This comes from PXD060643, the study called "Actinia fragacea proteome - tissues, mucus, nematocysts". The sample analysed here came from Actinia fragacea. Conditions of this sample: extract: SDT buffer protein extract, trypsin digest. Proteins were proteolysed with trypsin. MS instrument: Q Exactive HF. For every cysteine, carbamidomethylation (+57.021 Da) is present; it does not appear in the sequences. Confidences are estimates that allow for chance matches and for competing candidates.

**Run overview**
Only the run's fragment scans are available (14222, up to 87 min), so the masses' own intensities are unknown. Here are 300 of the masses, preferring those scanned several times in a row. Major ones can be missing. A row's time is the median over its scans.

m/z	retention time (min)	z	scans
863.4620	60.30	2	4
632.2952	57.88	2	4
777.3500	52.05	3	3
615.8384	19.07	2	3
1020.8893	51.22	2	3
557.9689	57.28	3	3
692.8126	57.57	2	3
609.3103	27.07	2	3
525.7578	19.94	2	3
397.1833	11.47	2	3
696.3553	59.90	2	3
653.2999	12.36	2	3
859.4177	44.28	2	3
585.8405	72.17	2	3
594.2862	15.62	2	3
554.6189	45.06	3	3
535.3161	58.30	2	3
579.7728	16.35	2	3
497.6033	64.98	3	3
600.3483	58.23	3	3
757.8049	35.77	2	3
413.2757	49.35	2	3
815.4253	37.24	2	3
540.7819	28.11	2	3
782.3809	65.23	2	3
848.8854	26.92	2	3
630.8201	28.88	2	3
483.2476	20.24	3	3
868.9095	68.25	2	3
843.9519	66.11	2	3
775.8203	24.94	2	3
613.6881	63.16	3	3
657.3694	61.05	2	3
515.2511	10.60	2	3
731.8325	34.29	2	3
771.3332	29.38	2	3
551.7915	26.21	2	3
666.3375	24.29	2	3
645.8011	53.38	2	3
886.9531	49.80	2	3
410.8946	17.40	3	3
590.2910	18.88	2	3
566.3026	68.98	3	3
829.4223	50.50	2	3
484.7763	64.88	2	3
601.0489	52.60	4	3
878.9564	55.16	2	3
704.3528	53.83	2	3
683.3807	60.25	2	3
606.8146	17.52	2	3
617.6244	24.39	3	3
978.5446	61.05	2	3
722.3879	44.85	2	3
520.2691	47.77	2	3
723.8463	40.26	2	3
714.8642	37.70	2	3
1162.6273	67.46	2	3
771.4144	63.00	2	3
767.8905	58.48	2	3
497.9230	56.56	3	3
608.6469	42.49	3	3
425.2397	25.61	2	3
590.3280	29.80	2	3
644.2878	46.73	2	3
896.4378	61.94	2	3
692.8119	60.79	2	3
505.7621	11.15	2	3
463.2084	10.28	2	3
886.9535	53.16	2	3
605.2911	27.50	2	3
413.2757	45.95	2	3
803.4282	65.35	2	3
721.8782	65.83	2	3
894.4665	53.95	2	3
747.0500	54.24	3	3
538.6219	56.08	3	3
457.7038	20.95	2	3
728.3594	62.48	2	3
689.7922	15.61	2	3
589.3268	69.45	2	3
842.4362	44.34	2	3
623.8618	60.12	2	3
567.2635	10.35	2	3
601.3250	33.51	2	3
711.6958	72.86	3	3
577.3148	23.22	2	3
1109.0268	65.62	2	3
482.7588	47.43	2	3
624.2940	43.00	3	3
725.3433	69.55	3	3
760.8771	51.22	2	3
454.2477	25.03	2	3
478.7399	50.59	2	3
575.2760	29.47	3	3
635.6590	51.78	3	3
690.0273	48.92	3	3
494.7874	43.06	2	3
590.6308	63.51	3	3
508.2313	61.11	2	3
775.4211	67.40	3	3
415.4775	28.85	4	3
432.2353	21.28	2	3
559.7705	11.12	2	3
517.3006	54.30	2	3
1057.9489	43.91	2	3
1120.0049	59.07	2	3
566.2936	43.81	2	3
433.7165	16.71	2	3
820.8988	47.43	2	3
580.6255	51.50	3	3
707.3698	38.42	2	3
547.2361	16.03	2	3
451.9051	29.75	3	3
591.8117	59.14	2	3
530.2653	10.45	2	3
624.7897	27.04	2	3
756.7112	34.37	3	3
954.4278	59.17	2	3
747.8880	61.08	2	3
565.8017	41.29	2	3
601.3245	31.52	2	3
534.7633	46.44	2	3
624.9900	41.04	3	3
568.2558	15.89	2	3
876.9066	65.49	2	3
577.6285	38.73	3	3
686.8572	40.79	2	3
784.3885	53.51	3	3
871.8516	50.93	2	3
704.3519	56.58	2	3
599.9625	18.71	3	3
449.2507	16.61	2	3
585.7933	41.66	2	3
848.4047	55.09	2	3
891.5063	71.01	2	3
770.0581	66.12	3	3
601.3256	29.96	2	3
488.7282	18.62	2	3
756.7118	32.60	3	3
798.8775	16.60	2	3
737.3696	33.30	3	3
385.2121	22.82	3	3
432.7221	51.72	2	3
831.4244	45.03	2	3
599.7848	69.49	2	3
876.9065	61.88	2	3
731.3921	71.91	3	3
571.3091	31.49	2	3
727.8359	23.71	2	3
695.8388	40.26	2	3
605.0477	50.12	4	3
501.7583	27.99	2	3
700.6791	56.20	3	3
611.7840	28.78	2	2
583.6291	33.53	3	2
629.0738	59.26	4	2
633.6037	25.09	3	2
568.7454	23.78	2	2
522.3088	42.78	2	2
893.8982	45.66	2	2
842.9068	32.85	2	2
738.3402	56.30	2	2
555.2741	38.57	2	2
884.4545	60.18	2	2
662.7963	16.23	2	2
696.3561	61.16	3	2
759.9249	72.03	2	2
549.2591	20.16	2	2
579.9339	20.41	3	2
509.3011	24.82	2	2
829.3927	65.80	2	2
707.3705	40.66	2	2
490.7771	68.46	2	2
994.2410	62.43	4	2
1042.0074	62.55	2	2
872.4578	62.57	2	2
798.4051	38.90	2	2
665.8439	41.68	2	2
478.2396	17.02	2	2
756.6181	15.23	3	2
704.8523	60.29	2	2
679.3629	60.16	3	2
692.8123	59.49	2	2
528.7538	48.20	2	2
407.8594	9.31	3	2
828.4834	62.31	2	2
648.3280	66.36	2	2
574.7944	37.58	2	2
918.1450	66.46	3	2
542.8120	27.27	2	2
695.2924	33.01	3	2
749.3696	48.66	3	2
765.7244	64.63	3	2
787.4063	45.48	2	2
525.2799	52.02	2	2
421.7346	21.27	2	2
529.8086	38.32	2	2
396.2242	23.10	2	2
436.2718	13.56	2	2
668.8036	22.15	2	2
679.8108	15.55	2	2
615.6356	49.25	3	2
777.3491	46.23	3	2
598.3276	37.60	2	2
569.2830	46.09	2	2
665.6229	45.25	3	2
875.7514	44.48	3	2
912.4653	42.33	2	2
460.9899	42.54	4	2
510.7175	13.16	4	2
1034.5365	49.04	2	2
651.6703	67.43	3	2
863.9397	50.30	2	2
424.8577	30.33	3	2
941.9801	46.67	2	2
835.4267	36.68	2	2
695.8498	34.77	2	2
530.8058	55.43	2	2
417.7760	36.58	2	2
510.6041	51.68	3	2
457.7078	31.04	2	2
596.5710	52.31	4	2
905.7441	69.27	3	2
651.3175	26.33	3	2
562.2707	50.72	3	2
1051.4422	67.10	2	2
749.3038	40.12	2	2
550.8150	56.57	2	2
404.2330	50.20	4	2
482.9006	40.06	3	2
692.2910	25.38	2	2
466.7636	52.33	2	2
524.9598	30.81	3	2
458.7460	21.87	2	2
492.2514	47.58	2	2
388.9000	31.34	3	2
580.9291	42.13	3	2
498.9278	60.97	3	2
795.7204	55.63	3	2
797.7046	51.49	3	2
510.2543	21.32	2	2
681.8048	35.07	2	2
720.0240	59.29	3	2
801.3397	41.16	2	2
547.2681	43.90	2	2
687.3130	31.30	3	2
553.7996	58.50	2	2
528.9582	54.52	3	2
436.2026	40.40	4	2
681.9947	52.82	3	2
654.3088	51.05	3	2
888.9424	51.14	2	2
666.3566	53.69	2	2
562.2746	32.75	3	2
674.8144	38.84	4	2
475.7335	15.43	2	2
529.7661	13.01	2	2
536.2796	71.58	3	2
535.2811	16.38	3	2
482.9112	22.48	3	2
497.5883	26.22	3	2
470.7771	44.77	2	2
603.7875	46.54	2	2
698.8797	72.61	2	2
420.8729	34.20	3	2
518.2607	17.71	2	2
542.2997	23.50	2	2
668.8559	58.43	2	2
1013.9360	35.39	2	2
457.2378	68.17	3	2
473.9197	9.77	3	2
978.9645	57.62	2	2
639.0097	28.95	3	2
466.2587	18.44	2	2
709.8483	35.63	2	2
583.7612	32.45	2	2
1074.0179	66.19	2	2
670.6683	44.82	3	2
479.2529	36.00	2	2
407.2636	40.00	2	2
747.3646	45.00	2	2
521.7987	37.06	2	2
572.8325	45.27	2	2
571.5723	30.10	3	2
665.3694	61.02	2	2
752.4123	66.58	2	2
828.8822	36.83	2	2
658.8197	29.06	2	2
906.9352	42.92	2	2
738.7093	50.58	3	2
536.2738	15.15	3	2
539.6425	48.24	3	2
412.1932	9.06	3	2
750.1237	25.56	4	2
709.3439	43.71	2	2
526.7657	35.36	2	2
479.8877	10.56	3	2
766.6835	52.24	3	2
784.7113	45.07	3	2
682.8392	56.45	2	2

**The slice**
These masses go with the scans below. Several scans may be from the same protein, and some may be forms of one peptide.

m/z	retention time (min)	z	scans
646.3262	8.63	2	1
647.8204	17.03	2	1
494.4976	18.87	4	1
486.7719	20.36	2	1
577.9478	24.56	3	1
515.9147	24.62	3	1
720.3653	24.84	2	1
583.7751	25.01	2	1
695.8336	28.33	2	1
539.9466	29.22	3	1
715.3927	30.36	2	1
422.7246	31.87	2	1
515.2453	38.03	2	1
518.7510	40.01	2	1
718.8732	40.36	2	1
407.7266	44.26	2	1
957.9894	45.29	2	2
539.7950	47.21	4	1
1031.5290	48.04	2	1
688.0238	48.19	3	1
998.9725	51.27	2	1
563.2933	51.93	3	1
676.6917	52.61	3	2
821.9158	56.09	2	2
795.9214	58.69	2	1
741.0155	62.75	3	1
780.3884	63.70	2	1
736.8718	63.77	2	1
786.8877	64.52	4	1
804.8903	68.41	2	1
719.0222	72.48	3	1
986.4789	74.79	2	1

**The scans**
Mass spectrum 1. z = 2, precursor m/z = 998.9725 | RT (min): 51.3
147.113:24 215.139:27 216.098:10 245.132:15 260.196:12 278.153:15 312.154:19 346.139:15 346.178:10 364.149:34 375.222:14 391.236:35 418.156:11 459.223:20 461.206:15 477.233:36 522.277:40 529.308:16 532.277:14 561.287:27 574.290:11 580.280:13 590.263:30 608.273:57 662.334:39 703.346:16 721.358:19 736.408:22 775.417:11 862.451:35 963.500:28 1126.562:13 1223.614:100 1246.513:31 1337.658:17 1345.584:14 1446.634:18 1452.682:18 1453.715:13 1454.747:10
Fragment matches: y1+ +K (147.113) | y2+ +I (260.196) | y3+ +D (375.222) | y5+ +GE (561.287) | y6+ +T (662.334) | y7+ +L (775.417) | y8+ +S (862.451) | y9+ +T (963.500) | y10+ +Y (1126.562) | y11+ +P (1223.614) | y12+ +N (1337.658) | y13+ +D (1452.682) | b3-H2O+ (312.154) | a2+ (215.139) | internal SQ (216.098) | internal SSQD (418.156)
Peptide call: Q(deam)LSSQDNPYTSLTGEDIK
Confidence in the match: medium
Alternatives: QLSSQ(deam)DNPYTSLTGEDIK (very low)

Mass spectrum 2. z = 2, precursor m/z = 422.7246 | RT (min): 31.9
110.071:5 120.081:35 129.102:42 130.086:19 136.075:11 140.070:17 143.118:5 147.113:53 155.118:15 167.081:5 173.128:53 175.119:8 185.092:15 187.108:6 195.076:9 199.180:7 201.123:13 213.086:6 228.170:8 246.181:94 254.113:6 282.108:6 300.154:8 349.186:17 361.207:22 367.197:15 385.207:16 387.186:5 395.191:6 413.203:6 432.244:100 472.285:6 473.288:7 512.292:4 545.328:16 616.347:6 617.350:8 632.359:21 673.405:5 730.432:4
Fragment matches: y1+ +K (147.113) | y2+ +V (246.181) | y3+ +D (361.207) | y4+ +A (432.244) | y5+ +I (545.328) | y6+ +S (632.359) | b2+ +(pyro)-QT (213.086) | b4+ +SI (413.203) | y1-H2O+ (129.102) | y1-NH3+ (130.086) | y2-H2O+ (228.170) | b2-H2O+ (195.076) | b3-H2O+ (282.108) | b4-H2O+ (395.191) | a2+ (185.092) | a4+ (385.207) | internal SI-CO (173.128) | internal SI (201.123) | internal IAD (300.154) | internal SIAD (387.186)
Peptide call: (pyro)-QTSIADVK
Confidence in the match: high
Alternatives: none found

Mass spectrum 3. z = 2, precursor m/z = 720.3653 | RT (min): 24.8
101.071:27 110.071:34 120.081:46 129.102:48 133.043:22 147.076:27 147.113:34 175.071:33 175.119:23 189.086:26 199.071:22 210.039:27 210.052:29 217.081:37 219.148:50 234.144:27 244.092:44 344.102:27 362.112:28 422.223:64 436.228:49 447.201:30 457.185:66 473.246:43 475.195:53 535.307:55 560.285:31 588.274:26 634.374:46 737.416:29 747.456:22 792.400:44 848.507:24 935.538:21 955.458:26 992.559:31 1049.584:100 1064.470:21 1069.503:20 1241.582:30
Fragment matches: y1+ +K (147.113) | y2+ +S (234.144) | y4+ +ST (422.223) | y5+ +I (535.307) | y6+ +V (634.374) | y7+ +I (747.456) | y8+ +T (848.507) | y9+ +S (935.538) | y10+ +G (992.559) | y11+ +G (1049.584) | b2+ +SS (175.071) | y1-H2O+ (129.102) | b3-H2O+ (244.092) | a2+ (147.076)
Peptide call: SSSEGGSTIVISTSK
Confidence in the match: high
Alternatives: none found

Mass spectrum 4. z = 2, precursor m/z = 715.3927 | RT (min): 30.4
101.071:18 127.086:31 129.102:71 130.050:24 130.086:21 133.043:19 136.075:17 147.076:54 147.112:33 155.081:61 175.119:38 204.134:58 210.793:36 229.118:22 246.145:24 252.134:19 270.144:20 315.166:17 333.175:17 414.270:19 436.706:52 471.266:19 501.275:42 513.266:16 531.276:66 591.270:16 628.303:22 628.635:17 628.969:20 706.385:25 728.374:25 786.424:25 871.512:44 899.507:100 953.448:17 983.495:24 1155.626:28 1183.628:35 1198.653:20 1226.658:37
Fragment matches: y1+ +K (147.112) | y2+ +G (204.134) | y3+ +E (333.175) | y5+ +PT (531.276) | b3+ +LSN (315.166) | b4+ +R (471.266) | b7+ +PAF (786.424) | b8+ +L (899.507) | b11+ +PTE (1226.658) | y1-H2O+ (129.102) | y1-NH3+ (130.086) | y5-H2O+ (513.266) | a8+ (871.512) | a11+ (1198.653) | precursor-H2O++ (706.385)
Peptide call: LSNRPAFLPTEGK
Confidence in the match: high
Alternatives: none found

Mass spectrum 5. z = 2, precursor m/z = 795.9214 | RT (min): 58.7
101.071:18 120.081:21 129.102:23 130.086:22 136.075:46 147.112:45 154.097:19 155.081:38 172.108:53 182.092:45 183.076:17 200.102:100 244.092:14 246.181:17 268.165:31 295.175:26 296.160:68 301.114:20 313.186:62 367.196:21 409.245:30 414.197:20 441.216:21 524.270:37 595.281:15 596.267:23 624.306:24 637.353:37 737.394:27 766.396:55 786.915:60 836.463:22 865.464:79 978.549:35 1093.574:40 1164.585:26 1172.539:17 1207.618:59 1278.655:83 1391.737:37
Fragment matches: y1+ +K (147.112) | y2+ +V (246.181) | y3+ +Y (409.245) | y4+ +D (524.270) | y5+ +L (637.353) | y6+ +E (766.396) | y7+ +V (865.464) | y8+ +I (978.549) | y9+ +D (1093.574) | y10+ +N (1207.618) | y11+ +A (1278.655) | y12+ +I (1391.737) | b2+ +QA (200.102) | b3+ +I (313.186) | y1-H2O+ (129.102) | y1-NH3+ (130.086) | b2-H2O+ (182.092) | b2-NH3+ (183.076) | b3-H2O+ (295.175) | b3-NH3+ (296.160) | b4-NH3+ (367.196) | b6-H2O+ (595.281) | b6-NH3+ (596.267) | b11-H2O+ (1164.585) | a1+ (101.071) | a2+ (172.108) | precursor-H2O++ (786.915) | internal AND (301.114) | internal IAND (414.197) | imm Y (136.075)
Peptide call: QAIANDIVELDYVK
Confidence in the match: high
Alternatives: none found

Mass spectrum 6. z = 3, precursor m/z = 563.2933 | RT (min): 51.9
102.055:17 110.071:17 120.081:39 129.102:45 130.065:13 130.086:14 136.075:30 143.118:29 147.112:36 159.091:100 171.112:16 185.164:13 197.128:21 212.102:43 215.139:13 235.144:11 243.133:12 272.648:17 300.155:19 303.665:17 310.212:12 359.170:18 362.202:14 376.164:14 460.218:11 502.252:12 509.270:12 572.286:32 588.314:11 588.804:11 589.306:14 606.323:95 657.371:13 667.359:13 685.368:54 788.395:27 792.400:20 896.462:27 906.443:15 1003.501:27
Fragment matches: y1+ +K (147.112) | y3+ +NT (362.202) | y4+ +F (509.270) | y5+ +P (606.323) | y5++ (303.665) | y6+ +W (792.400) | y7+ +N (906.443) | y8+ +P (1003.501) | y8++ (502.252) | b3+ +KSC (376.164) | b5+ +PV (572.286) | b6+ +L (685.368) | b8+ +PN (896.462) | y1-H2O+ (129.102) | y1-NH3+ (130.086) | y5-H2O+ (588.314) | b6-H2O+ (667.359) | a6+ (657.371) | internal PV (197.128) | internal PN (212.102) | internal PVL (310.212) | internal PFN (359.170) | internal PFNT (460.218) | imm F (120.081) | imm W (159.091)
Peptide call: KSCPVLPNWPFNTK
Confidence in the match: high
Alternatives: none found

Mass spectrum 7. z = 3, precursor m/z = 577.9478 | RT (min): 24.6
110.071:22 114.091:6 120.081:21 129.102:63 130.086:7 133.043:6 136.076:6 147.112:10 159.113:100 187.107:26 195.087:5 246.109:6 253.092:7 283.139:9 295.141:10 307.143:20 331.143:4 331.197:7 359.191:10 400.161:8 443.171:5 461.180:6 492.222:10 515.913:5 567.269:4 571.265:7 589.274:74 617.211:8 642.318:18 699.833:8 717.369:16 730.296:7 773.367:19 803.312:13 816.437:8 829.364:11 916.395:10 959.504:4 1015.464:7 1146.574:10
Fragment matches: y1+ +K (147.112) | y2+ +C (307.143) | y4+ +GQ (492.222) | y5+ +P (589.274) | y5++ (295.141) | y6+ +K (717.369) | y6++ (359.191) | y7+ +V (816.437) | y10+ +GCI (1146.574) | y11++ +H (642.318) | y12++ +D (699.833) | y13++ +F (773.367) | y13+++ (515.913) | b2+ +SV (187.107) | b7+ (803.312) | b8+ +I (916.395) | b9+ +V (1015.464) | y1-H2O+ (129.102) | y1-NH3+ (130.086) | a2+ (159.113) | internal HG (195.087) | internal DH (253.092) | internal PGQ (283.139) | internal GCI (331.143) | internal FDH (400.161) | internal PGQC (443.171) | imm H (110.071) | imm F (120.081) | imm C(cam) (133.043)
Peptide call: SVFDHGCIVKPGQCK
Confidence in the match: high
Alternatives: none found

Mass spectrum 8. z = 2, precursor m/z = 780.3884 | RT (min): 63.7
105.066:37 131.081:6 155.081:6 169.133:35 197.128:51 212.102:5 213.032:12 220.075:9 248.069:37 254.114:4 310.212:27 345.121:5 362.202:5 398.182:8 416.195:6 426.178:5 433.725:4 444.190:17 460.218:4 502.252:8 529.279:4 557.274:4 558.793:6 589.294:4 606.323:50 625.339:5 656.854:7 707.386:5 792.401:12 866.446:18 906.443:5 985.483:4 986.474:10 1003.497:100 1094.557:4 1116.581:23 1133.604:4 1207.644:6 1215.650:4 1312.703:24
Relative to scan 6, the neutral mass is about 128.10 Da lighter. Shared peaks include that scan's y3+, y5+, y6+, y7+, y8+ and y8++. Moved by the same mass: that scan's b3+ to 248.069 (b2+ here), b5+ to 444.190 (b4+ here), b6+ to 557.274 (b5+ here).
Fragment matches: y3+ +NTK (362.202) | y5+ +PF (606.323) | y6+ +W (792.401) | y7+ +N (906.443) | y8+ +P (1003.497) | y8++ (502.252) | y9+ +L (1116.581) | y9++ (558.793) | y10+ +V (1215.650) | y11+ +P (1312.703) | y11++ (656.854) | b2+ +SC (248.069) | b3+ +P (345.121) | b4+ +V (444.190) | b5+ +L (557.274) | y5-NH3+ (589.294) | y8-H2O+ (985.483) | y8-NH3+ (986.474) | b4-H2O+ (426.178) | a2+ (220.075) | a4+ (416.195) | a5+ (529.279) | internal PV-CO (169.133) | internal PV (197.128) | internal PN (212.102) | internal PVL (310.212) | internal PNW (398.182) | internal PFNT (460.218) | internal PVLPNW (707.386)
Peptide call: SCPVLPNWPFNTK
Confidence in the match: high
Alternatives: none found

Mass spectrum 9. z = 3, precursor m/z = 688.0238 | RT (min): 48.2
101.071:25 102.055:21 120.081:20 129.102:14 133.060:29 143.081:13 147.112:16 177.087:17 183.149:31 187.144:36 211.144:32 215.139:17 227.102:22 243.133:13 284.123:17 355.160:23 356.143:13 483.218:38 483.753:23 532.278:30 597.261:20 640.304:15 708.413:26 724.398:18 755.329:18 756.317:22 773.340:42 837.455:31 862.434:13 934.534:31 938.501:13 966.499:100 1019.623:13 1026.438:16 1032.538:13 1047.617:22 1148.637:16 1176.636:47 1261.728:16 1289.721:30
Fragment matches: y2+ +TG (177.087) | y8+ (773.340) | b6+ (708.413) | b7+ +E (837.455) | b8+ +E (966.499) | b8++ (483.753) | b9++ +P (532.278) | b10+ +I (1176.636) | b11+ +I (1289.721) | y8-H2O+ (755.329) | y8-NH3+ (756.317) | a8+ (938.501) | a10+ (1148.637) | a11+ (1261.728) | internal PEG (284.123) | internal PEGA (355.160) | internal EEP (356.143) | internal PEGAQ (483.218) | internal PEGAQN (597.261) | imm Q (101.071) | imm E (102.055)
Peptide call: NQRPVIEEPIIPEGAQNTG
Confidence in the match: fairly high
Alternatives: none found

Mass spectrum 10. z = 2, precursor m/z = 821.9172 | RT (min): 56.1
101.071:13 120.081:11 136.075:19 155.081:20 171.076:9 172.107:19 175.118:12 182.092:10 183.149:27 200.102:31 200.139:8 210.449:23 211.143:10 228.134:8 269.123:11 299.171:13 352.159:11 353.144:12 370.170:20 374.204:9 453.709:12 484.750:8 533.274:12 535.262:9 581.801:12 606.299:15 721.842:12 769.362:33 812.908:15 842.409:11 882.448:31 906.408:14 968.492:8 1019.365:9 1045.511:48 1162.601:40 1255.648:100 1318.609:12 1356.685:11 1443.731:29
Fragment matches: y1+ +R (175.118) | y5+ (535.262) | y6+ +A (606.299) | y7+ +Y (769.362) | y8+ +L (882.448) | y9+ +Y (1045.511) | y11+ +PI (1255.648) | y12+ +T (1356.685) | y13+ +S (1443.731) | b2+ +QA (200.102) | b2-H2O+ (182.092) | b3-H2O+ (269.123) | b4-H2O+ (370.170) | a1+ (101.071) | a2+ (172.107) | precursor-H2O++ (812.908) | internal PI-CO (183.149) | internal PI (211.143) | internal PIY (374.204) | imm Y (136.075)
Peptide call: QASTPIYLYATAGMR
Confidence in the match: high
Alternatives: none found

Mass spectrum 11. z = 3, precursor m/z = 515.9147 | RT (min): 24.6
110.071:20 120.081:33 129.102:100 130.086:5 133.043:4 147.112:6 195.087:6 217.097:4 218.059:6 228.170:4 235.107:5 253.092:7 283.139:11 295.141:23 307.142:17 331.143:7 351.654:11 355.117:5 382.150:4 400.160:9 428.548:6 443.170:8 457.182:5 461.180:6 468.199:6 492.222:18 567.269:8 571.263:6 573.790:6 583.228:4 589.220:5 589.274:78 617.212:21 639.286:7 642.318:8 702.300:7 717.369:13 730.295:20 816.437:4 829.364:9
Compared with scan 7, the neutral mass is about 186.10 Da lighter. The peaks in common include that scan's y1+, y2+, y4+, y5+, y5++, y6+, y7+ and y11++. Shifted by that mass: that scan's b7+ to 617.212 (b5+ here), b8+ to 730.295 (b6+ here), b9+ to 829.364 (b7+ here).
Fragment matches: y1+ +K (147.112) | y2+ +C (307.142) | y4+ +GQ (492.222) | y5+ +P (589.274) | y5++ (295.141) | y6+ +K (717.369) | y7+ +V (816.437) | y10++ +GCI (573.790) | y11++ +H (642.318) | y11+++ (428.548) | b3+ +FDH (400.160) | b4+ +G (457.182) | b5+ +C (617.212) | b6+ +I (730.295) | b7+ +V (829.364) | y1-H2O+ (129.102) | y1-NH3+ (130.086) | b3-H2O+ (382.150) | a2+ (235.107) | a5+ (589.220) | a6+ (702.300) | internal HG (195.087) | internal GC (218.059) | internal VK (228.170) | internal DH (253.092) | internal PGQ (283.139) | internal GCI (331.143) | internal HGC (355.117) | internal PGQC (443.170) | internal HGCI (468.199) | imm H (110.071) | imm F (120.081) | imm C(cam) (133.043)
Peptide call: FDHGCIVKPGQCK
Confidence in the match: high
Alternatives: none found

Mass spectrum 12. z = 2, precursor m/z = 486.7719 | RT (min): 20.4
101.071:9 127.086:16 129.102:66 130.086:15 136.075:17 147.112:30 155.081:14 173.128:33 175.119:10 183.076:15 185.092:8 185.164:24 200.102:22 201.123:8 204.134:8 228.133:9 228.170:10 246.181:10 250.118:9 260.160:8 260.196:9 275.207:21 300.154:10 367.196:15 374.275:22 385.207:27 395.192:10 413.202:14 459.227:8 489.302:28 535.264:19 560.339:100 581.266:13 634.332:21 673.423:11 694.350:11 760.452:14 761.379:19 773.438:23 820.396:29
Relative to scan 2, this peptide measures about 128.09 Da heavier. The peaks in common include that scan's b4+ and y1+. Shifted by that mass: that scan's y2+ to 374.275 (y3+ here), y3+ to 489.302 (y4+ here), y4+ to 560.339 (y5+ here), y5+ to 673.423 (y6+ here), y6+ to 760.452 (y7+ here).
Fragment matches: y1+ +K (147.112) | y2+ +K (275.207) | y3+ +V (374.275) | y4+ +D (489.302) | y5+ +A (560.339) | y6+ +I (673.423) | y7+ +S (760.452) | b4+ (413.202) | y1-H2O+ (129.102) | y1-NH3+ (130.086) | b4-H2O+ (395.192) | a2+ (185.092) | a4+ (385.207) | internal IAD (300.154) | imm Q (101.071)
Peptide call: (pyro)-QTSIADVKK
Confidence in the match: high
Alternatives: none found

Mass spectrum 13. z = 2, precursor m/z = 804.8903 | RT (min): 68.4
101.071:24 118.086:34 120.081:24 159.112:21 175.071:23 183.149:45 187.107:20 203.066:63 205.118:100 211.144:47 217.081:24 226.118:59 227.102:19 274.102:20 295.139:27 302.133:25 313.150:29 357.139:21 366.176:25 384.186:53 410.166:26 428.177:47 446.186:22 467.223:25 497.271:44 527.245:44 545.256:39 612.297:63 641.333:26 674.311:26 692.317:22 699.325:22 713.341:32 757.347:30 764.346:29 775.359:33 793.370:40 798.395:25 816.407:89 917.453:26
Fragment matches: y1+ +V (118.086) | y2+ +S (205.118) | y8+ (816.407) | y9+ +T (917.453) | b2+ +TD (217.081) | b3+ +G (274.102) | b5+ +TA (446.186) | b6+ +V (545.256) | b7+ +F (692.317) | b8+ +T (793.370) | y2-H2O+ (187.107) | y3-H2O+ (302.133) | y8-H2O+ (798.395) | b4-H2O+ (357.139) | b5-H2O+ (428.177) | b6-H2O+ (527.245) | b7-H2O+ (674.311) | b8-H2O+ (775.359) | internal DS-CO (175.071) | internal DS (203.066) | internal PQ (226.118) | internal PQS-H2O (295.139) | internal PQS (313.150) | internal PQSA (384.186) | internal PQSAI (497.271) | internal PQSAID (612.297) | imm Q (101.071) | imm F (120.081)
Peptide call: TDGTAVFTPQSAIDSV
Confidence in the match: high
Alternatives: none found

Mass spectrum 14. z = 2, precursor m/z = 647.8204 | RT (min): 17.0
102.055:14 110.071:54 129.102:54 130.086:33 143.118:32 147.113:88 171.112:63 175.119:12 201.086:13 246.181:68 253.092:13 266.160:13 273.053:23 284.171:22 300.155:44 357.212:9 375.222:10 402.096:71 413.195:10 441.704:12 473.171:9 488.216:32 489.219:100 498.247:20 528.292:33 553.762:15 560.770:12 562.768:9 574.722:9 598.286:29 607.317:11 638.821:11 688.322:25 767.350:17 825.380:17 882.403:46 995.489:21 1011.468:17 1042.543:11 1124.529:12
Fragment matches: y1+ +K (147.113) | y2+ +H (284.171) | y4+ +PF (528.292) | y5+ +C (688.322) | y6+ +H (825.380) | y6++ (413.195) | y7+ +G (882.403) | y7++ (441.704) | y8+ +L (995.489) | y8++ (498.247) | y9+ +E (1124.529) | y9++ (562.768) | y10++ +A (598.286) | b2+ +VA (171.112) | b3+ +E (300.155) | b6+ +LGH (607.317) | b7+ +C (767.350) | b9+ +PF (1011.468) | y1-H2O+ (129.102) | y1-NH3+ (130.086) | y2-H2O+ (266.160) | y9-H2O++ (553.762) | a2+ (143.118) | precursor-H2O++ (638.821) | internal AE (201.086) | imm E (102.055) | imm H (110.071)
Peptide call: VAELGHCPFHK
Confidence in the match: high
Alternatives: none found

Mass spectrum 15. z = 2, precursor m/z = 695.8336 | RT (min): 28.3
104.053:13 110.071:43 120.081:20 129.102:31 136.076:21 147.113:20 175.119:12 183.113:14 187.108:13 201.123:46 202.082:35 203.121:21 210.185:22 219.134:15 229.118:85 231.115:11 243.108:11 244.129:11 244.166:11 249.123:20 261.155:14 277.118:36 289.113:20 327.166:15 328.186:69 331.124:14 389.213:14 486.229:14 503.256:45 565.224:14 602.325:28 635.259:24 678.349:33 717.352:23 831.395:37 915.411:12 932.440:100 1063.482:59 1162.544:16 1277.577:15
Fragment matches: y1+ +K (147.113) | y2+ +N (261.155) | y3+ +Q (389.213) | y4+ +N (503.256) | y5+ +V (602.325) | y6+ +D (717.352) | y7+ +N (831.395) | y8+ +T (932.440) | y9+ +M (1063.482) | y10+ +V (1162.544) | y11+ +D (1277.577) | b2+ +LD (229.118) | b3+ +V (328.186) | y1-H2O+ (129.102) | y2-NH3+ (244.129) | y4-NH3+ (486.229) | y8-NH3+ (915.411) | a2+ (201.123) | internal VM-CO (203.121) | internal VM (231.115) | internal NQ (243.108) | internal TND (331.124) | imm M (104.053)
Peptide call: LDVMTNDVNQNK
Confidence in the match: high
Alternatives: none found

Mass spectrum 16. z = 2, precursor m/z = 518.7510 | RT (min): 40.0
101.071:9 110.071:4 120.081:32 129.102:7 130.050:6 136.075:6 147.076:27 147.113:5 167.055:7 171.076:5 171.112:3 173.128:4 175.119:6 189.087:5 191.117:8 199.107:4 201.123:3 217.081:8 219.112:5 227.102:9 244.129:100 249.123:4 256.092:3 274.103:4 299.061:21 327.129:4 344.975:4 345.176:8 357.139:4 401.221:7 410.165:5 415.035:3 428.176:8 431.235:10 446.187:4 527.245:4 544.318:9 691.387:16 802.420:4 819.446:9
Compared with scan 13, this peptide measures about 572.28 Da lighter. Recurring here: scan 13's b2+, b3+ and b5+. Moved by the same mass: that scan's y8+ to 244.129 (y2+ here), y9+ to 345.176 (y3+ here).
Fragment matches: y1+ +Q (147.076) | y2+ +P (244.129) | y3+ +T (345.176) | b2+ +TD (217.081) | b3+ +G (274.103) | b5+ +TA (446.187) | y1-NH3+ (130.050) | y2-NH3+ (227.102) | b3-H2O+ (256.092) | b4-H2O+ (357.139) | b5-H2O+ (428.176) | b6-H2O+ (527.245) | a2+ (189.087) | internal AV (171.112) | internal TP (199.107) | internal FT (249.123) | imm Q (101.071) | imm F (120.081)
Peptide call: TDGTAVFTPQ
Confidence in the match: high
Alternatives: none found

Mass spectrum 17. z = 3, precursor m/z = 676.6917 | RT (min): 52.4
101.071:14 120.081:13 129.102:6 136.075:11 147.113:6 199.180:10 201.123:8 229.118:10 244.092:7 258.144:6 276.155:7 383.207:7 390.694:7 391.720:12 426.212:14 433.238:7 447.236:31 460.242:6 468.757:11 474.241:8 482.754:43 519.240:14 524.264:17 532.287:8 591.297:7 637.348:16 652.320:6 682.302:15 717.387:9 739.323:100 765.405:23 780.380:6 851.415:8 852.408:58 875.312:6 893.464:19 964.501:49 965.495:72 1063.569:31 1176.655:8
Fragment matches: y1+ +K (147.113) | y2+ +E (276.155) | y4+ +NE (519.240) | y5+ +Y (682.302) | y6+ +G (739.323) | y7+ +L (852.408) | y8+ +L (965.495) | b5+ (524.264) | b6+ +I (637.348) | b7+ +Q (765.405) | b7++ (383.207) | b8+ +Q (893.464) | b8++ (447.236) | b9+ +A (964.501) | b9++ (482.754) | b10+ +V (1063.569) | b10++ (532.287) | b11+ +L (1176.655) | y1-H2O+ (129.102) | y2-H2O+ (258.144) | b9-NH3++ (474.241) | internal NE (244.092) | imm Q (101.071) | imm Y (136.075)
Peptide call: IMAHAIQQAVLLGYNEEK
Confidence in the match: high
Alternatives: none found

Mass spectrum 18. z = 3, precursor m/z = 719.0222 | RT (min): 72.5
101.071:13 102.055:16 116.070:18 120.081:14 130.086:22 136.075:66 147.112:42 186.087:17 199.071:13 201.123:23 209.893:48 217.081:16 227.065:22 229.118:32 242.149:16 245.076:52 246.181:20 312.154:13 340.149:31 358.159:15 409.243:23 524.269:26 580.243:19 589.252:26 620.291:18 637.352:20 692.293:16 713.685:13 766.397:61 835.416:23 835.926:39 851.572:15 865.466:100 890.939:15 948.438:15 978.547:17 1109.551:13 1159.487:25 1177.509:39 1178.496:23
Relative to scan 5, this peptide measures about 564.22 Da heavier. The peaks in common include that scan's y1+, y2+, y3+, y4+, y5+, y6+, y7+ and y8+.
Fragment matches: y1+ +K (147.112) | y2+ +V (246.181) | y3+ +Y (409.243) | y4+ +D (524.269) | y5+ +L (637.352) | y6+ +E (766.397) | y7+ +V (865.466) | y8+ +I (978.547) | y15++ (835.416) | b2+ +ED (245.076) | b3+ +L (358.159) | b11+ (1177.509) | y1-NH3+ (130.086) | y16-NH3++ (890.939) | b2-H2O+ (227.065) | b3-H2O+ (340.149) | b11-H2O+ (1159.487) | a1+ (102.055) | a2+ (217.081) | internal QG (186.087) | internal DL-CO (201.123) | internal DL (229.118) | internal LQ (242.149) | imm Q (101.071) | imm Y (136.075)
Peptide call: EDLQGQAIANDIVELDYVK with a sodium ion in place of a proton (+21.982 Da); the site is not settled
Confidence in the match: fairly high
Alternatives: none found

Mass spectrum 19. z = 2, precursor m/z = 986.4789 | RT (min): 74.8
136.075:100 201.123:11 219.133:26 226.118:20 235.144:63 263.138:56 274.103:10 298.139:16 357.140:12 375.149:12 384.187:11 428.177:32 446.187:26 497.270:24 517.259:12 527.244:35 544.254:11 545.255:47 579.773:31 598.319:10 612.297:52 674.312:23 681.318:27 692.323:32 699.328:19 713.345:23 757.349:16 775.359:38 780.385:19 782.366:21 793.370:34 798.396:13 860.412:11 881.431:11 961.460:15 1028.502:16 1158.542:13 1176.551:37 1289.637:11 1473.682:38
Against scan 13, the neutral mass is about 363.18 Da heavier. Recurring here: that scan's b3+, b5+, b6+, b7+ and b8+.
Fragment matches: y2+ +VT (219.133) | b3+ +TDG (274.103) | b4+ +T (375.149) | b5+ +A (446.187) | b6+ +V (545.255) | b7+ +F (692.323) | b8+ +T (793.370) | b12+ (1176.551) | b13+ +I (1289.637) | y2-H2O+ (201.123) | b4-H2O+ (357.140) | b5-H2O+ (428.177) | b6-H2O+ (527.244) | b7-H2O+ (674.312) | b8-H2O+ (775.359) | b12-H2O+ (1158.542) | b15-H2O+ (1473.682) | a6+ (517.259) | internal PQ (226.118) | internal VY-CO (235.144) | internal VY (263.138) | internal PQSA (384.187) | internal PQSAI (497.270) | internal PQSAID (612.297) | imm Y (136.075)
Peptide call: TDGTAVFTPQSAIDSVYVT
Confidence in the match: high
Alternatives: none found

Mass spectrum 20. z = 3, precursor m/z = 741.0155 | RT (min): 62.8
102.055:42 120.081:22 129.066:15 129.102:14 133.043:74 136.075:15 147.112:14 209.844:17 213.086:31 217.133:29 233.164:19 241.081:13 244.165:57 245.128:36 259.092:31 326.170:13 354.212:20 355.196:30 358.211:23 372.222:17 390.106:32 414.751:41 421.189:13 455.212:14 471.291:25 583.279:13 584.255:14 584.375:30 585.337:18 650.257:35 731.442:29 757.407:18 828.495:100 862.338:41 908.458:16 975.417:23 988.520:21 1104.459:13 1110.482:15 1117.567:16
Fragment matches: y1+ +K (147.112) | y2+ +P (244.165) | y3+ +Q (372.222) | y4+ +V (471.291) | y5+ +I (584.375) | y6+ +F (731.442) | y7+ +P (828.495) | y7++ (414.751) | y8+ +C (988.520) | y9+ +E (1117.567) | b3+ +IFC (421.189) | b5+ +ND (650.257) | b7+ +PD (862.338) | b8+ +I (975.417) | b9+ +E (1104.459) | y1-H2O+ (129.102) | y3-H2O+ (354.212) | y3-NH3+ (355.196) | a2+ (233.164) | internal DP (213.086) | internal PF-CO (217.133) | internal EE-H2O (241.081) | internal PF (245.128) | internal EE (259.092) | internal PDI (326.170) | internal PFI (358.211) | internal CND (390.106) | internal PDIE (455.212) | internal PDIEE (584.255) | internal PFIVQ (585.337) | imm E (102.055) | imm F (120.081) | imm C(cam) (133.043)
Peptide call: IFCNDPDIEECPFIVQPK
Confidence in the match: high
Alternatives: none found

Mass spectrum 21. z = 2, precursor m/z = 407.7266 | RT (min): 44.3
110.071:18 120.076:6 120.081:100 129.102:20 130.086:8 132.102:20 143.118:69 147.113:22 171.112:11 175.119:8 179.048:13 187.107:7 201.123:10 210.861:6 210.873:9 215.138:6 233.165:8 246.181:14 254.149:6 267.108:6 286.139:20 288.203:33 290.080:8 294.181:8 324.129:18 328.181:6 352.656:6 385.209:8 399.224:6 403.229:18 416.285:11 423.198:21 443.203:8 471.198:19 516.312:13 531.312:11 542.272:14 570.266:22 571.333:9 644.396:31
Fragment matches: -
Peptide call: no confident match

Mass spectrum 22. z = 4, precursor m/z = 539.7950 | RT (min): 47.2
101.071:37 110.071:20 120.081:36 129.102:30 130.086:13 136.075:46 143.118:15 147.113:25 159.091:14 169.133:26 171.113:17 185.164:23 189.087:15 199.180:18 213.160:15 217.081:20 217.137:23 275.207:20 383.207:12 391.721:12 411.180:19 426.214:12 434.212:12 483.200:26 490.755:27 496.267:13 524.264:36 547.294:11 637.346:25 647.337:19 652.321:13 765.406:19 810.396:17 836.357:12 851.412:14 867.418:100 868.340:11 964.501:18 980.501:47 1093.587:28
Relative to scan 17, the neutral mass is about 128.10 Da heavier. The peaks in common include scan 17's b5+, b6+, b7+, b7++, b9+ and y1+. Moved by the same mass: scan 17's y4+ to 647.337 (y5+ here), y5+ to 810.396 (y6+ here), y6+ to 867.418 (y7+ here), y7+ to 980.501 (y8+ here), y8+ to 1093.587 (y9+ here).
Fragment matches: y1+ +K (147.113) | y2+ +K (275.207) | y5+ +NEE (647.337) | y6+ +Y (810.396) | y7+ +G (867.418) | y7++ (434.212) | y8+ +L (980.501) | y8++ (490.755) | y9+ +L (1093.587) | y9++ (547.294) | b5+ (524.264) | b6+ +I (637.346) | b7+ +Q (765.406) | b7++ (383.207) | b9+ +QA (964.501) | y1-H2O+ (129.102) | y1-NH3+ (130.086) | a2+ (217.137) | a5+ (496.267) | internal AV-CO (143.118) | internal AV (171.113) | internal VL-CO (185.164) | internal VL (213.160) | internal MAHA (411.180) | imm Q (101.071) | imm H (110.071) | imm Y (136.075)
Peptide call: IMAHAIQQAVLLGYNEEKK
Confidence in the match: high
Alternatives: none found

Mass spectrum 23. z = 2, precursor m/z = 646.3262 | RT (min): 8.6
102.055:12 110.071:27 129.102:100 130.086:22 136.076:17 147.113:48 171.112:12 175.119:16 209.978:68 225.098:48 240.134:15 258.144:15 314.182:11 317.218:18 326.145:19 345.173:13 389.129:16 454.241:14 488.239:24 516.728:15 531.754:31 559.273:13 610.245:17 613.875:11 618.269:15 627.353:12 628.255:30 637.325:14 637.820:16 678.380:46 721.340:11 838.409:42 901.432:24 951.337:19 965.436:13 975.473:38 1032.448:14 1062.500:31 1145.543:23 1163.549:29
Fragment matches: y1+ +K (147.113) | y3+ +GL (317.218) | y6+ +PYT (678.380) | y7+ +C (838.409) | y8+ +H (975.473) | y8++ (488.239) | y9+ +S (1062.500) | y9++ (531.754) | y10+ +T (1163.549) | b4+ (454.241) | b9+ (1032.448) | b9++ (516.728) | b10+ +L (1145.543) | y1-H2O+ (129.102) | y1-NH3+ (130.086) | precursor-H2O++ (637.325) | precursor-NH3++ (637.820) | internal GL (171.112) | internal SH (225.098) | internal TSH (326.145) | imm H (110.071) | imm Y (136.076)
Peptide call: KTSHCPYTGLK
Confidence in the match: high
Alternatives: none found

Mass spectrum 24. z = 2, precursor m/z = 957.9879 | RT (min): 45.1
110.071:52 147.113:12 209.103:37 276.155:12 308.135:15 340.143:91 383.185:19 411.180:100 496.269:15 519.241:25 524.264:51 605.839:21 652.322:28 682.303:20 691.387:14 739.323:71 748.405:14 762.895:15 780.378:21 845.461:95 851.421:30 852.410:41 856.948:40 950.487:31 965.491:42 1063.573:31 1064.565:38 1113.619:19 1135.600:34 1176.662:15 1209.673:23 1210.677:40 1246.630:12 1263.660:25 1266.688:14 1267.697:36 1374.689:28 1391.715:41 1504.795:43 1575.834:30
Compared with scan 17, this peptide measures about 113.09 Da lighter. Shared peaks include that scan's y1+, y2+, y4+, y5+, y6+, y7+ and y8+. Shifted by that mass: that scan's b5+ to 411.180 (b4+ here), b6+ to 524.264 (b5+ here), b7+ to 652.322 (b6+ here), b8+ to 780.378 (b7+ here), b9+ to 851.421 (b8+ here).
Fragment matches: y1+ +K (147.113) | y2+ +E (276.155) | y4+ +NE (519.241) | y5+ +Y (682.303) | y6+ +G (739.323) | y7+ +L (852.410) | y8+ +L (965.491) | y9+ +V (1064.565) | y10+ +A (1135.600) | y11+ +Q (1263.660) | y12+ +Q (1391.715) | y13+ +I (1504.795) | y14+ +A (1575.834) | y15++ +H (856.948) | b3+ +MAH (340.143) | b4+ +A (411.180) | b5+ +I (524.264) | b6+ +Q (652.322) | b7+ +Q (780.378) | b8+ +A (851.421) | b9+ +V (950.487) | b10+ +L (1063.573) | b11+ +L (1176.662) | y11-NH3+ (1246.630) | y12-NH3+ (1374.689) | a4+ (383.185) | a5+ (496.269) | internal AH (209.103) | imm H (110.071)
Peptide call: MAHAIQQAVLLGYNEEK
Confidence in the match: high
Alternatives: none found

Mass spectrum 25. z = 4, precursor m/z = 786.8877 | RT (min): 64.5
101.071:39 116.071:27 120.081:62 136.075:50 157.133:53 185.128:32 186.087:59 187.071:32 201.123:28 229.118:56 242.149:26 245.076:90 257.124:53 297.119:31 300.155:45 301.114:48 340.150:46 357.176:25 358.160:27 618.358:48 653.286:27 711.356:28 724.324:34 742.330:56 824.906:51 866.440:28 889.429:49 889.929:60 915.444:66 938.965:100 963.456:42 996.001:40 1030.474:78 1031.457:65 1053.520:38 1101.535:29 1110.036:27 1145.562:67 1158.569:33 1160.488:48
Fragment matches: y5+ (618.358) | y7+ +HC (915.444) | y8+ +N(deam) (1030.474) | y9+ +K (1158.569) | y13++ (824.906) | y14++ +E (889.429) | y15++ +V (938.965) | y18++ +NDI (1110.036) | y19++ +A (1145.562) | b2+ +ED (245.076) | b3+ +L (358.160) | b7+ (742.330) | y18-NH3++ (1101.535) | b3-H2O+ (340.150) | b6-H2O+ (653.286) | b7-H2O+ (724.324) | internal AI-CO (157.133) | internal AI (185.128) | internal QG (186.087) | internal DL-CO (201.123) | internal DL (229.118) | internal LQ (242.149) | internal GQA (257.124) | internal AND (301.114) | internal DLQ (357.176) | imm Q (101.071) | imm F (120.081) | imm Y (136.075) | y14++ isotope (889.929)
Peptide call: EDLQGQAIANDIVELDYVKN(deam)HCPVFQK
Confidence in the match: fairly high
Alternatives: none found

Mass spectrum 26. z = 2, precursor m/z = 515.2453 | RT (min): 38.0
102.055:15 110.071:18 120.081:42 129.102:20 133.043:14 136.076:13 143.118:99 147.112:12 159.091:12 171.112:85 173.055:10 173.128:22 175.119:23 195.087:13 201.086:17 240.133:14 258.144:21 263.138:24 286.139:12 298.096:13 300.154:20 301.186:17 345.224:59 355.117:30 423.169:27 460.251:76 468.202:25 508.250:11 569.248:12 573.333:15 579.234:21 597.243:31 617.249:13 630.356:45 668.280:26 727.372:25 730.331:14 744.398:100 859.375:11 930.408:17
Compared with scan 14, this peptide measures about 265.15 Da lighter. Shared peaks include scan 14's b2+ and b3+. Shifted by that mass: that scan's y4+ to 263.138 (y2+ here), y5+ to 423.169 (y3+ here), y7+ to 617.249 (y5+ here), y8+ to 730.331 (y6+ here), y9+ to 859.375 (y7+ here).
Fragment matches: y2+ +PF (263.138) | y3+ +C (423.169) | y5+ +GH (617.249) | y6+ +L (730.331) | y7+ +E (859.375) | y8+ +A (930.408) | b2+ +VA (171.112) | b3+ +E (300.154) | a2+ (143.118) | internal GHC (355.117) | internal LGHC (468.202) | imm E (102.055) | imm H (110.071) | imm F (120.081) | imm C(cam) (133.043)
Peptide call: VAELGHCPF
Confidence in the match: high
Alternatives: none found

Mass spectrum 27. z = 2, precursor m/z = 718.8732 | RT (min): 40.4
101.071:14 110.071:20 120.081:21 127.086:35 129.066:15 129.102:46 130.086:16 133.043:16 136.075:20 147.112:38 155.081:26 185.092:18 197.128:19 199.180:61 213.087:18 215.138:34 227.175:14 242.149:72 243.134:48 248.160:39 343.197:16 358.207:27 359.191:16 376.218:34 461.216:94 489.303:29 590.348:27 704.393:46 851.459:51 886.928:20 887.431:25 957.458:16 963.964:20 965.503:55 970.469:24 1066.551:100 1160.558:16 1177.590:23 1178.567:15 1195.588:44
Fragment matches: y1+ +K (147.112) | y2+ +T (248.160) | y3+ +Q (376.218) | y4+ +L (489.303) | y5+ +T (590.348) | y6+ +N (704.393) | y7+ +F (851.459) | y8+ +N (965.503) | y9+ +T (1066.551) | y10+ +E (1195.588) | b2+ +GA (129.066) | b3+ +L (242.149) | y1-H2O+ (129.102) | y1-NH3+ (130.086) | y3-H2O+ (358.207) | y3-NH3+ (359.191) | y10-H2O+ (1177.590) | y10-NH3+ (1178.567) | a2+ (101.071) | internal TL-H2O (197.128) | internal TL (215.138) | internal LE (243.134) | internal TLQ (343.197) | imm F (120.081)
Peptide call: GALETNFNTLQTK
Confidence in the match: high
Alternatives: none found

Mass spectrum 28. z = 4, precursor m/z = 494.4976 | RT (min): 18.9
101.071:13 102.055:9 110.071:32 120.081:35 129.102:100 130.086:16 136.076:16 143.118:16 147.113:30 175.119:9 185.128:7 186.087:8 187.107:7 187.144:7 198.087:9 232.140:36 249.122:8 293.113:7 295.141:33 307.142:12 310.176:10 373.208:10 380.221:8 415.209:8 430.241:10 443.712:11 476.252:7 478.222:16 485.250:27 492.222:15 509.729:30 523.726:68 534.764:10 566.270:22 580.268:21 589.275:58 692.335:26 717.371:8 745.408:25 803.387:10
Against scan 7, this peptide measures about 243.14 Da heavier. The peaks in common include that scan's y1+, y2+, y4+, y5+, y5++ and y6+. Moved by the same mass: that scan's b2+ to 430.241 (b4+ here).
Fragment matches: y1+ +K (147.113) | y2+ +C (307.142) | y4+ +GQ (492.222) | y5+ +P (589.275) | y5++ (295.141) | y6+ +K (717.371) | b4+ (430.241) | b6+ +FD (692.335) | b8++ +HG (443.712) | b9++ +C (523.726) | b10++ +I (580.268) | y1-H2O+ (129.102) | y1-NH3+ (130.086) | internal GQ (186.087) | internal SV (187.107) | imm Q (101.071) | imm H (110.071) | imm F (120.081)
Peptide call: RSSVFDHGCIVKPGQCK
Confidence in the match: high
Alternatives: none found

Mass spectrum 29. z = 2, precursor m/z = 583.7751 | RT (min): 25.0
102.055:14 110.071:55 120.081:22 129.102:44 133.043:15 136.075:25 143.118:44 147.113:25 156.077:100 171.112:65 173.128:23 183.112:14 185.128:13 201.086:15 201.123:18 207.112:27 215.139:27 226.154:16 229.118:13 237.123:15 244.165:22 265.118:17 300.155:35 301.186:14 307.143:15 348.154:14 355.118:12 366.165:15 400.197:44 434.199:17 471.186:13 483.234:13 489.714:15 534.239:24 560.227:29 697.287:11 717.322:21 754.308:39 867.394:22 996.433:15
Compared with scan 14, this peptide measures about 128.09 Da lighter. Shared peaks include scan 14's b2+ and b3+. Moved by the same mass: scan 14's y2+ to 156.077 (y1+ here), y4+ to 400.197 (y3+ here), y5+ to 560.227 (y4+ here), y6+ to 697.287 (y5+ here), y7+ to 754.308 (y6+ here).
Fragment matches: y1+ +H (156.077) | y3+ +PF (400.197) | y4+ +C (560.227) | y5+ +H (697.287) | y6+ +G (754.308) | y7+ +L (867.394) | y7++ (434.199) | y8+ +E (996.433) | y9++ +A (534.239) | b2+ +VA (171.112) | b3+ +E (300.155) | y8-H2O++ (489.714) | a2+ (143.118) | internal AE (201.086) | internal GHC (355.118) | imm E (102.055) | imm H (110.071) | imm F (120.081) | imm C(cam) (133.043)
Peptide call: VAELGHCPFH
Confidence in the match: high
Alternatives: none found

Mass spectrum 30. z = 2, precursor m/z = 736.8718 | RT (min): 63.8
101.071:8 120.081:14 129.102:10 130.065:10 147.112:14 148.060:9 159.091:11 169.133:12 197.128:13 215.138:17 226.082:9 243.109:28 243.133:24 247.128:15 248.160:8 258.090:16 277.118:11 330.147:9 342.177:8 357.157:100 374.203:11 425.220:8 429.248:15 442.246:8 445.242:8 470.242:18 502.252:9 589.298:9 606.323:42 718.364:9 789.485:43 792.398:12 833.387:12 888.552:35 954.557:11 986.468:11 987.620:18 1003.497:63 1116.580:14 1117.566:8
Relative to scan 8, the neutral mass is about 87.03 Da lighter. Recurring here: that scan's y5+, y6+, y8+, y8++ and y9+. Moved by the same mass: scan 8's b3+ to 258.090 (b2+ here), b4+ to 357.157 (b3+ here), b5+ to 470.242 (b4+ here).
Fragment matches: y1+ +K (147.112) | y2+ +T (248.160) | y5+ +PFN (606.323) | y6+ +W (792.398) | y8+ +PN (1003.497) | y8++ (502.252) | y9+ +L (1116.580) | b2+ +CP (258.090) | b3+ +V (357.157) | b4+ +L (470.242) | y1-H2O+ (129.102) | y5-NH3+ (589.298) | y8-NH3+ (986.468) | a4+ (442.246) | internal PV-CO (169.133) | internal PV (197.128) | imm F (120.081) | imm W (159.091)
Peptide call: CPVLPNWPFNTK
Confidence in the match: high
Alternatives: none found

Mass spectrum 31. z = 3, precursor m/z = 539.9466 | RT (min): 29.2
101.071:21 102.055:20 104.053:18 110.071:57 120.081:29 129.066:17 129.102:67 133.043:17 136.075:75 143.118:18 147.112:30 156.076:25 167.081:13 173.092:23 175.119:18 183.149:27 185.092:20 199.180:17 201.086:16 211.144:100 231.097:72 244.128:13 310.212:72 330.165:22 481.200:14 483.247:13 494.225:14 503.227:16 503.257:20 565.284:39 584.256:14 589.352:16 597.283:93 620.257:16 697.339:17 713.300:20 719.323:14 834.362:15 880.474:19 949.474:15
Fragment matches: y1+ +K (147.112) | y4+ +NQN (503.257) | y1-H2O+ (129.102) | y2-NH3+ (244.128) | b2-NH3+ (211.144) | imm Q (101.071) | imm M (104.053)
Peptide call: VKLDVMTNDVNQNK
Confidence in the match: low
Alternatives: none found

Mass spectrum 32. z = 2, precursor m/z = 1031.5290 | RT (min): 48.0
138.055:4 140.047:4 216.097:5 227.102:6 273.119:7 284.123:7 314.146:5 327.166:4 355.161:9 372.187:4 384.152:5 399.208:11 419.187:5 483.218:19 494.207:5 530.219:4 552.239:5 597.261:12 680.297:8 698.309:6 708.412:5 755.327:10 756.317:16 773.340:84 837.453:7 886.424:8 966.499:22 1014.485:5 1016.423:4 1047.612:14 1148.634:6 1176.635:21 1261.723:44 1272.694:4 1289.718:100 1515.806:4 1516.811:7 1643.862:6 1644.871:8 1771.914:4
Same neutral mass as scan 9, in a different charge state and at about the same time. Recurring here: scan 9's b6+, b7+, b8+, b10+, b11+ and y8+.
Fragment matches: y4+ (419.187) | y8+ (773.340) | y9+ +I (886.424) | b3+ +NQR (399.208) | b6+ +PVI (708.412) | b7+ +E (837.453) | b8+ +E (966.499) | b10+ +PI (1176.635) | b11+ +I (1289.718) | b13+ +PE (1515.806) | b15+ +GA (1643.862) | b16+ +Q (1771.914) | y3-H2O+ (273.119) | y6-NH3+ (530.219) | y8-H2O+ (755.327) | y8-NH3+ (756.317) | b11-NH3+ (1272.694) | a10+ (1148.634) | a11+ (1261.723) | internal NT (216.097) | internal EP (227.102) | internal PEG (284.123) | internal AQN (314.146) | internal PEGA (355.161) | internal PEGAQ (483.218) | internal PEGAQN (597.261) | b15+ isotope (1644.871)
Peptide call: NQRPVIEEPIIPEGAQNTG
Confidence in the match: high
Alternatives: none found

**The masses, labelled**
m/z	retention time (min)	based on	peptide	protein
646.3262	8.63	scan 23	KTSHCPYTGLK	Uncharacterized protein LOC116290938 (A0A6P8HMQ5)
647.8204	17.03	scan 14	VAELGHCPFHK	Uncharacterized protein LOC116290938 (A0A6P8HMQ5)
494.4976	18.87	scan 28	RSSVFDHGCIVKPGQCK	Uncharacterized protein LOC116290938 (A0A6P8HMQ5)
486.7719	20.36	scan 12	(pyro)-QTSIADVKK	Uncharacterized protein LOC116290938 (A0A6P8HMQ5)
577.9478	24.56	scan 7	SVFDHGCIVKPGQCK	Uncharacterized protein LOC116290938 (A0A6P8HMQ5)
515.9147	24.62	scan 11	FDHGCIVKPGQCK	Uncharacterized protein LOC116290938 (A0A6P8HMQ5)
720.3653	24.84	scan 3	SSSEGGSTIVISTSK	Grainyhead-like protein 2 homolog isoform X1 (A0A6P8IAD2)
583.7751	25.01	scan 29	VAELGHCPFH	Uncharacterized protein LOC116290938 (A0A6P8HMQ5)
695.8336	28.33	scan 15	LDVMTNDVNQNK	V-type proton ATPase subunit G (A0A6P8HZH9)
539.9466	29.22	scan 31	VKLDVMTNDVNQNK (uncertain)	V-type proton ATPase subunit G (A0A6P8HZH9), if the peptide is right
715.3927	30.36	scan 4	LSNRPAFLPTEGK	Alpha-actinin-1-like (A0A6P8HXB0)
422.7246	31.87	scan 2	(pyro)-QTSIADVK	Uncharacterized protein LOC116290938 (A0A6P8HMQ5)
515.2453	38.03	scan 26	VAELGHCPF	Uncharacterized protein LOC116290938 (A0A6P8HMQ5)
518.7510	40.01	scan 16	TDGTAVFTPQ	Uncharacterized protein LOC116290938 (A0A6P8HMQ5)
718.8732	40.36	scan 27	GALETNFNTLQTK	Alpha-actinin-1-like (A0A6P8HXB0)
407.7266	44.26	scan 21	no label	-
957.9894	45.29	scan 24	MAHAIQQAVLLGYNEEK	Uncharacterized protein LOC116290938 (A0A6P8HMQ5)
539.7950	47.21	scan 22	IMAHAIQQAVLLGYNEEKK	Uncharacterized protein LOC116290938 (A0A6P8HMQ5)
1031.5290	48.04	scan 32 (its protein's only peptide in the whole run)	NQRPVIEEPIIPEGAQNTG	Uncharacterized protein LOC116303478 isoform X1 (A0A6P8IRM0) (rests on one peptide)
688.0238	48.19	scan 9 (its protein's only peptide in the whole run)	NQRPVIEEPIIPEGAQNTG	Uncharacterized protein LOC116303478 isoform X1 (A0A6P8IRM0) (rests on one peptide)
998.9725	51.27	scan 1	Q(deam)LSSQDNPYTSLTGEDIK (uncertain)	Alpha-actinin-1-like (A0A6P8HXB0)
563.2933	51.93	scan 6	KSCPVLPNWPFNTK	Uncharacterized protein LOC116290938 (A0A6P8HMQ5)
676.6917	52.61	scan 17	IMAHAIQQAVLLGYNEEK	Uncharacterized protein LOC116290938 (A0A6P8HMQ5)
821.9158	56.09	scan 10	QASTPIYLYATAGMR	Ectonucleoside triphosphate diphosphohydrolase 1-like (A0A6P8IZV8)
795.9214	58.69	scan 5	QAIANDIVELDYVK	a variant or close relative of Uncharacterized protein LOC116290938 (A0A6P8HMQ5)
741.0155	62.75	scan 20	IFCNDPDIEECPFIVQPK	Ectonucleoside triphosphate diphosphohydrolase 1-like (A0A6P8IZV8)
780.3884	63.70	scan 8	SCPVLPNWPFNTK	Uncharacterized protein LOC116290938 (A0A6P8HMQ5)
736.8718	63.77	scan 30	CPVLPNWPFNTK	Uncharacterized protein LOC116290938 (A0A6P8HMQ5)
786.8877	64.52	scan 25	EDLQGQAIANDIVELDYVKN(deam)HCPVFQK	a variant or close relative of Uncharacterized protein LOC116290938 (A0A6P8HMQ5)
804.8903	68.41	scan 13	TDGTAVFTPQSAIDSV	Uncharacterized protein LOC116290938 (A0A6P8HMQ5)
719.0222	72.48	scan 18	EDLQGQAIANDIVELDYVK, carrying a sodium ion in place of a proton (+21.982 Da) at an undetermined site	a variant or close relative of Uncharacterized protein LOC116290938 (A0A6P8HMQ5)
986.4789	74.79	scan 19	TDGTAVFTPQSAIDSVYVT	Uncharacterized protein LOC116290938 (A0A6P8HMQ5)

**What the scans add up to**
- Scans 1, 4 and 27: 3 peptides of Alpha-actinin-1-like (LOC116297027, A0A6P8HXB0, Actinia tenebrosa). These scans cover residues 327-339, 342-354 and 572-589 of its 880 residues.
- Scans 2, 5, 6, 7, 8, 11, 12, 13, 14, 16, 17, 18, 19, 22, 23, 24, 25, 26, 28, 29 and 30: 21 peptides of Uncharacterized protein LOC116290938 (LOC116290938, A0A6P8HMQ5, Actinia tenebrosa) or of its close relatives.
- Scans 10 and 20: 2 peptides of Ectonucleoside triphosphate diphosphohydrolase 1-like (LOC116307079, A0A6P8IZV8, Actinia tenebrosa). These scans cover residues 104-118 and 290-307 of its 417 residues.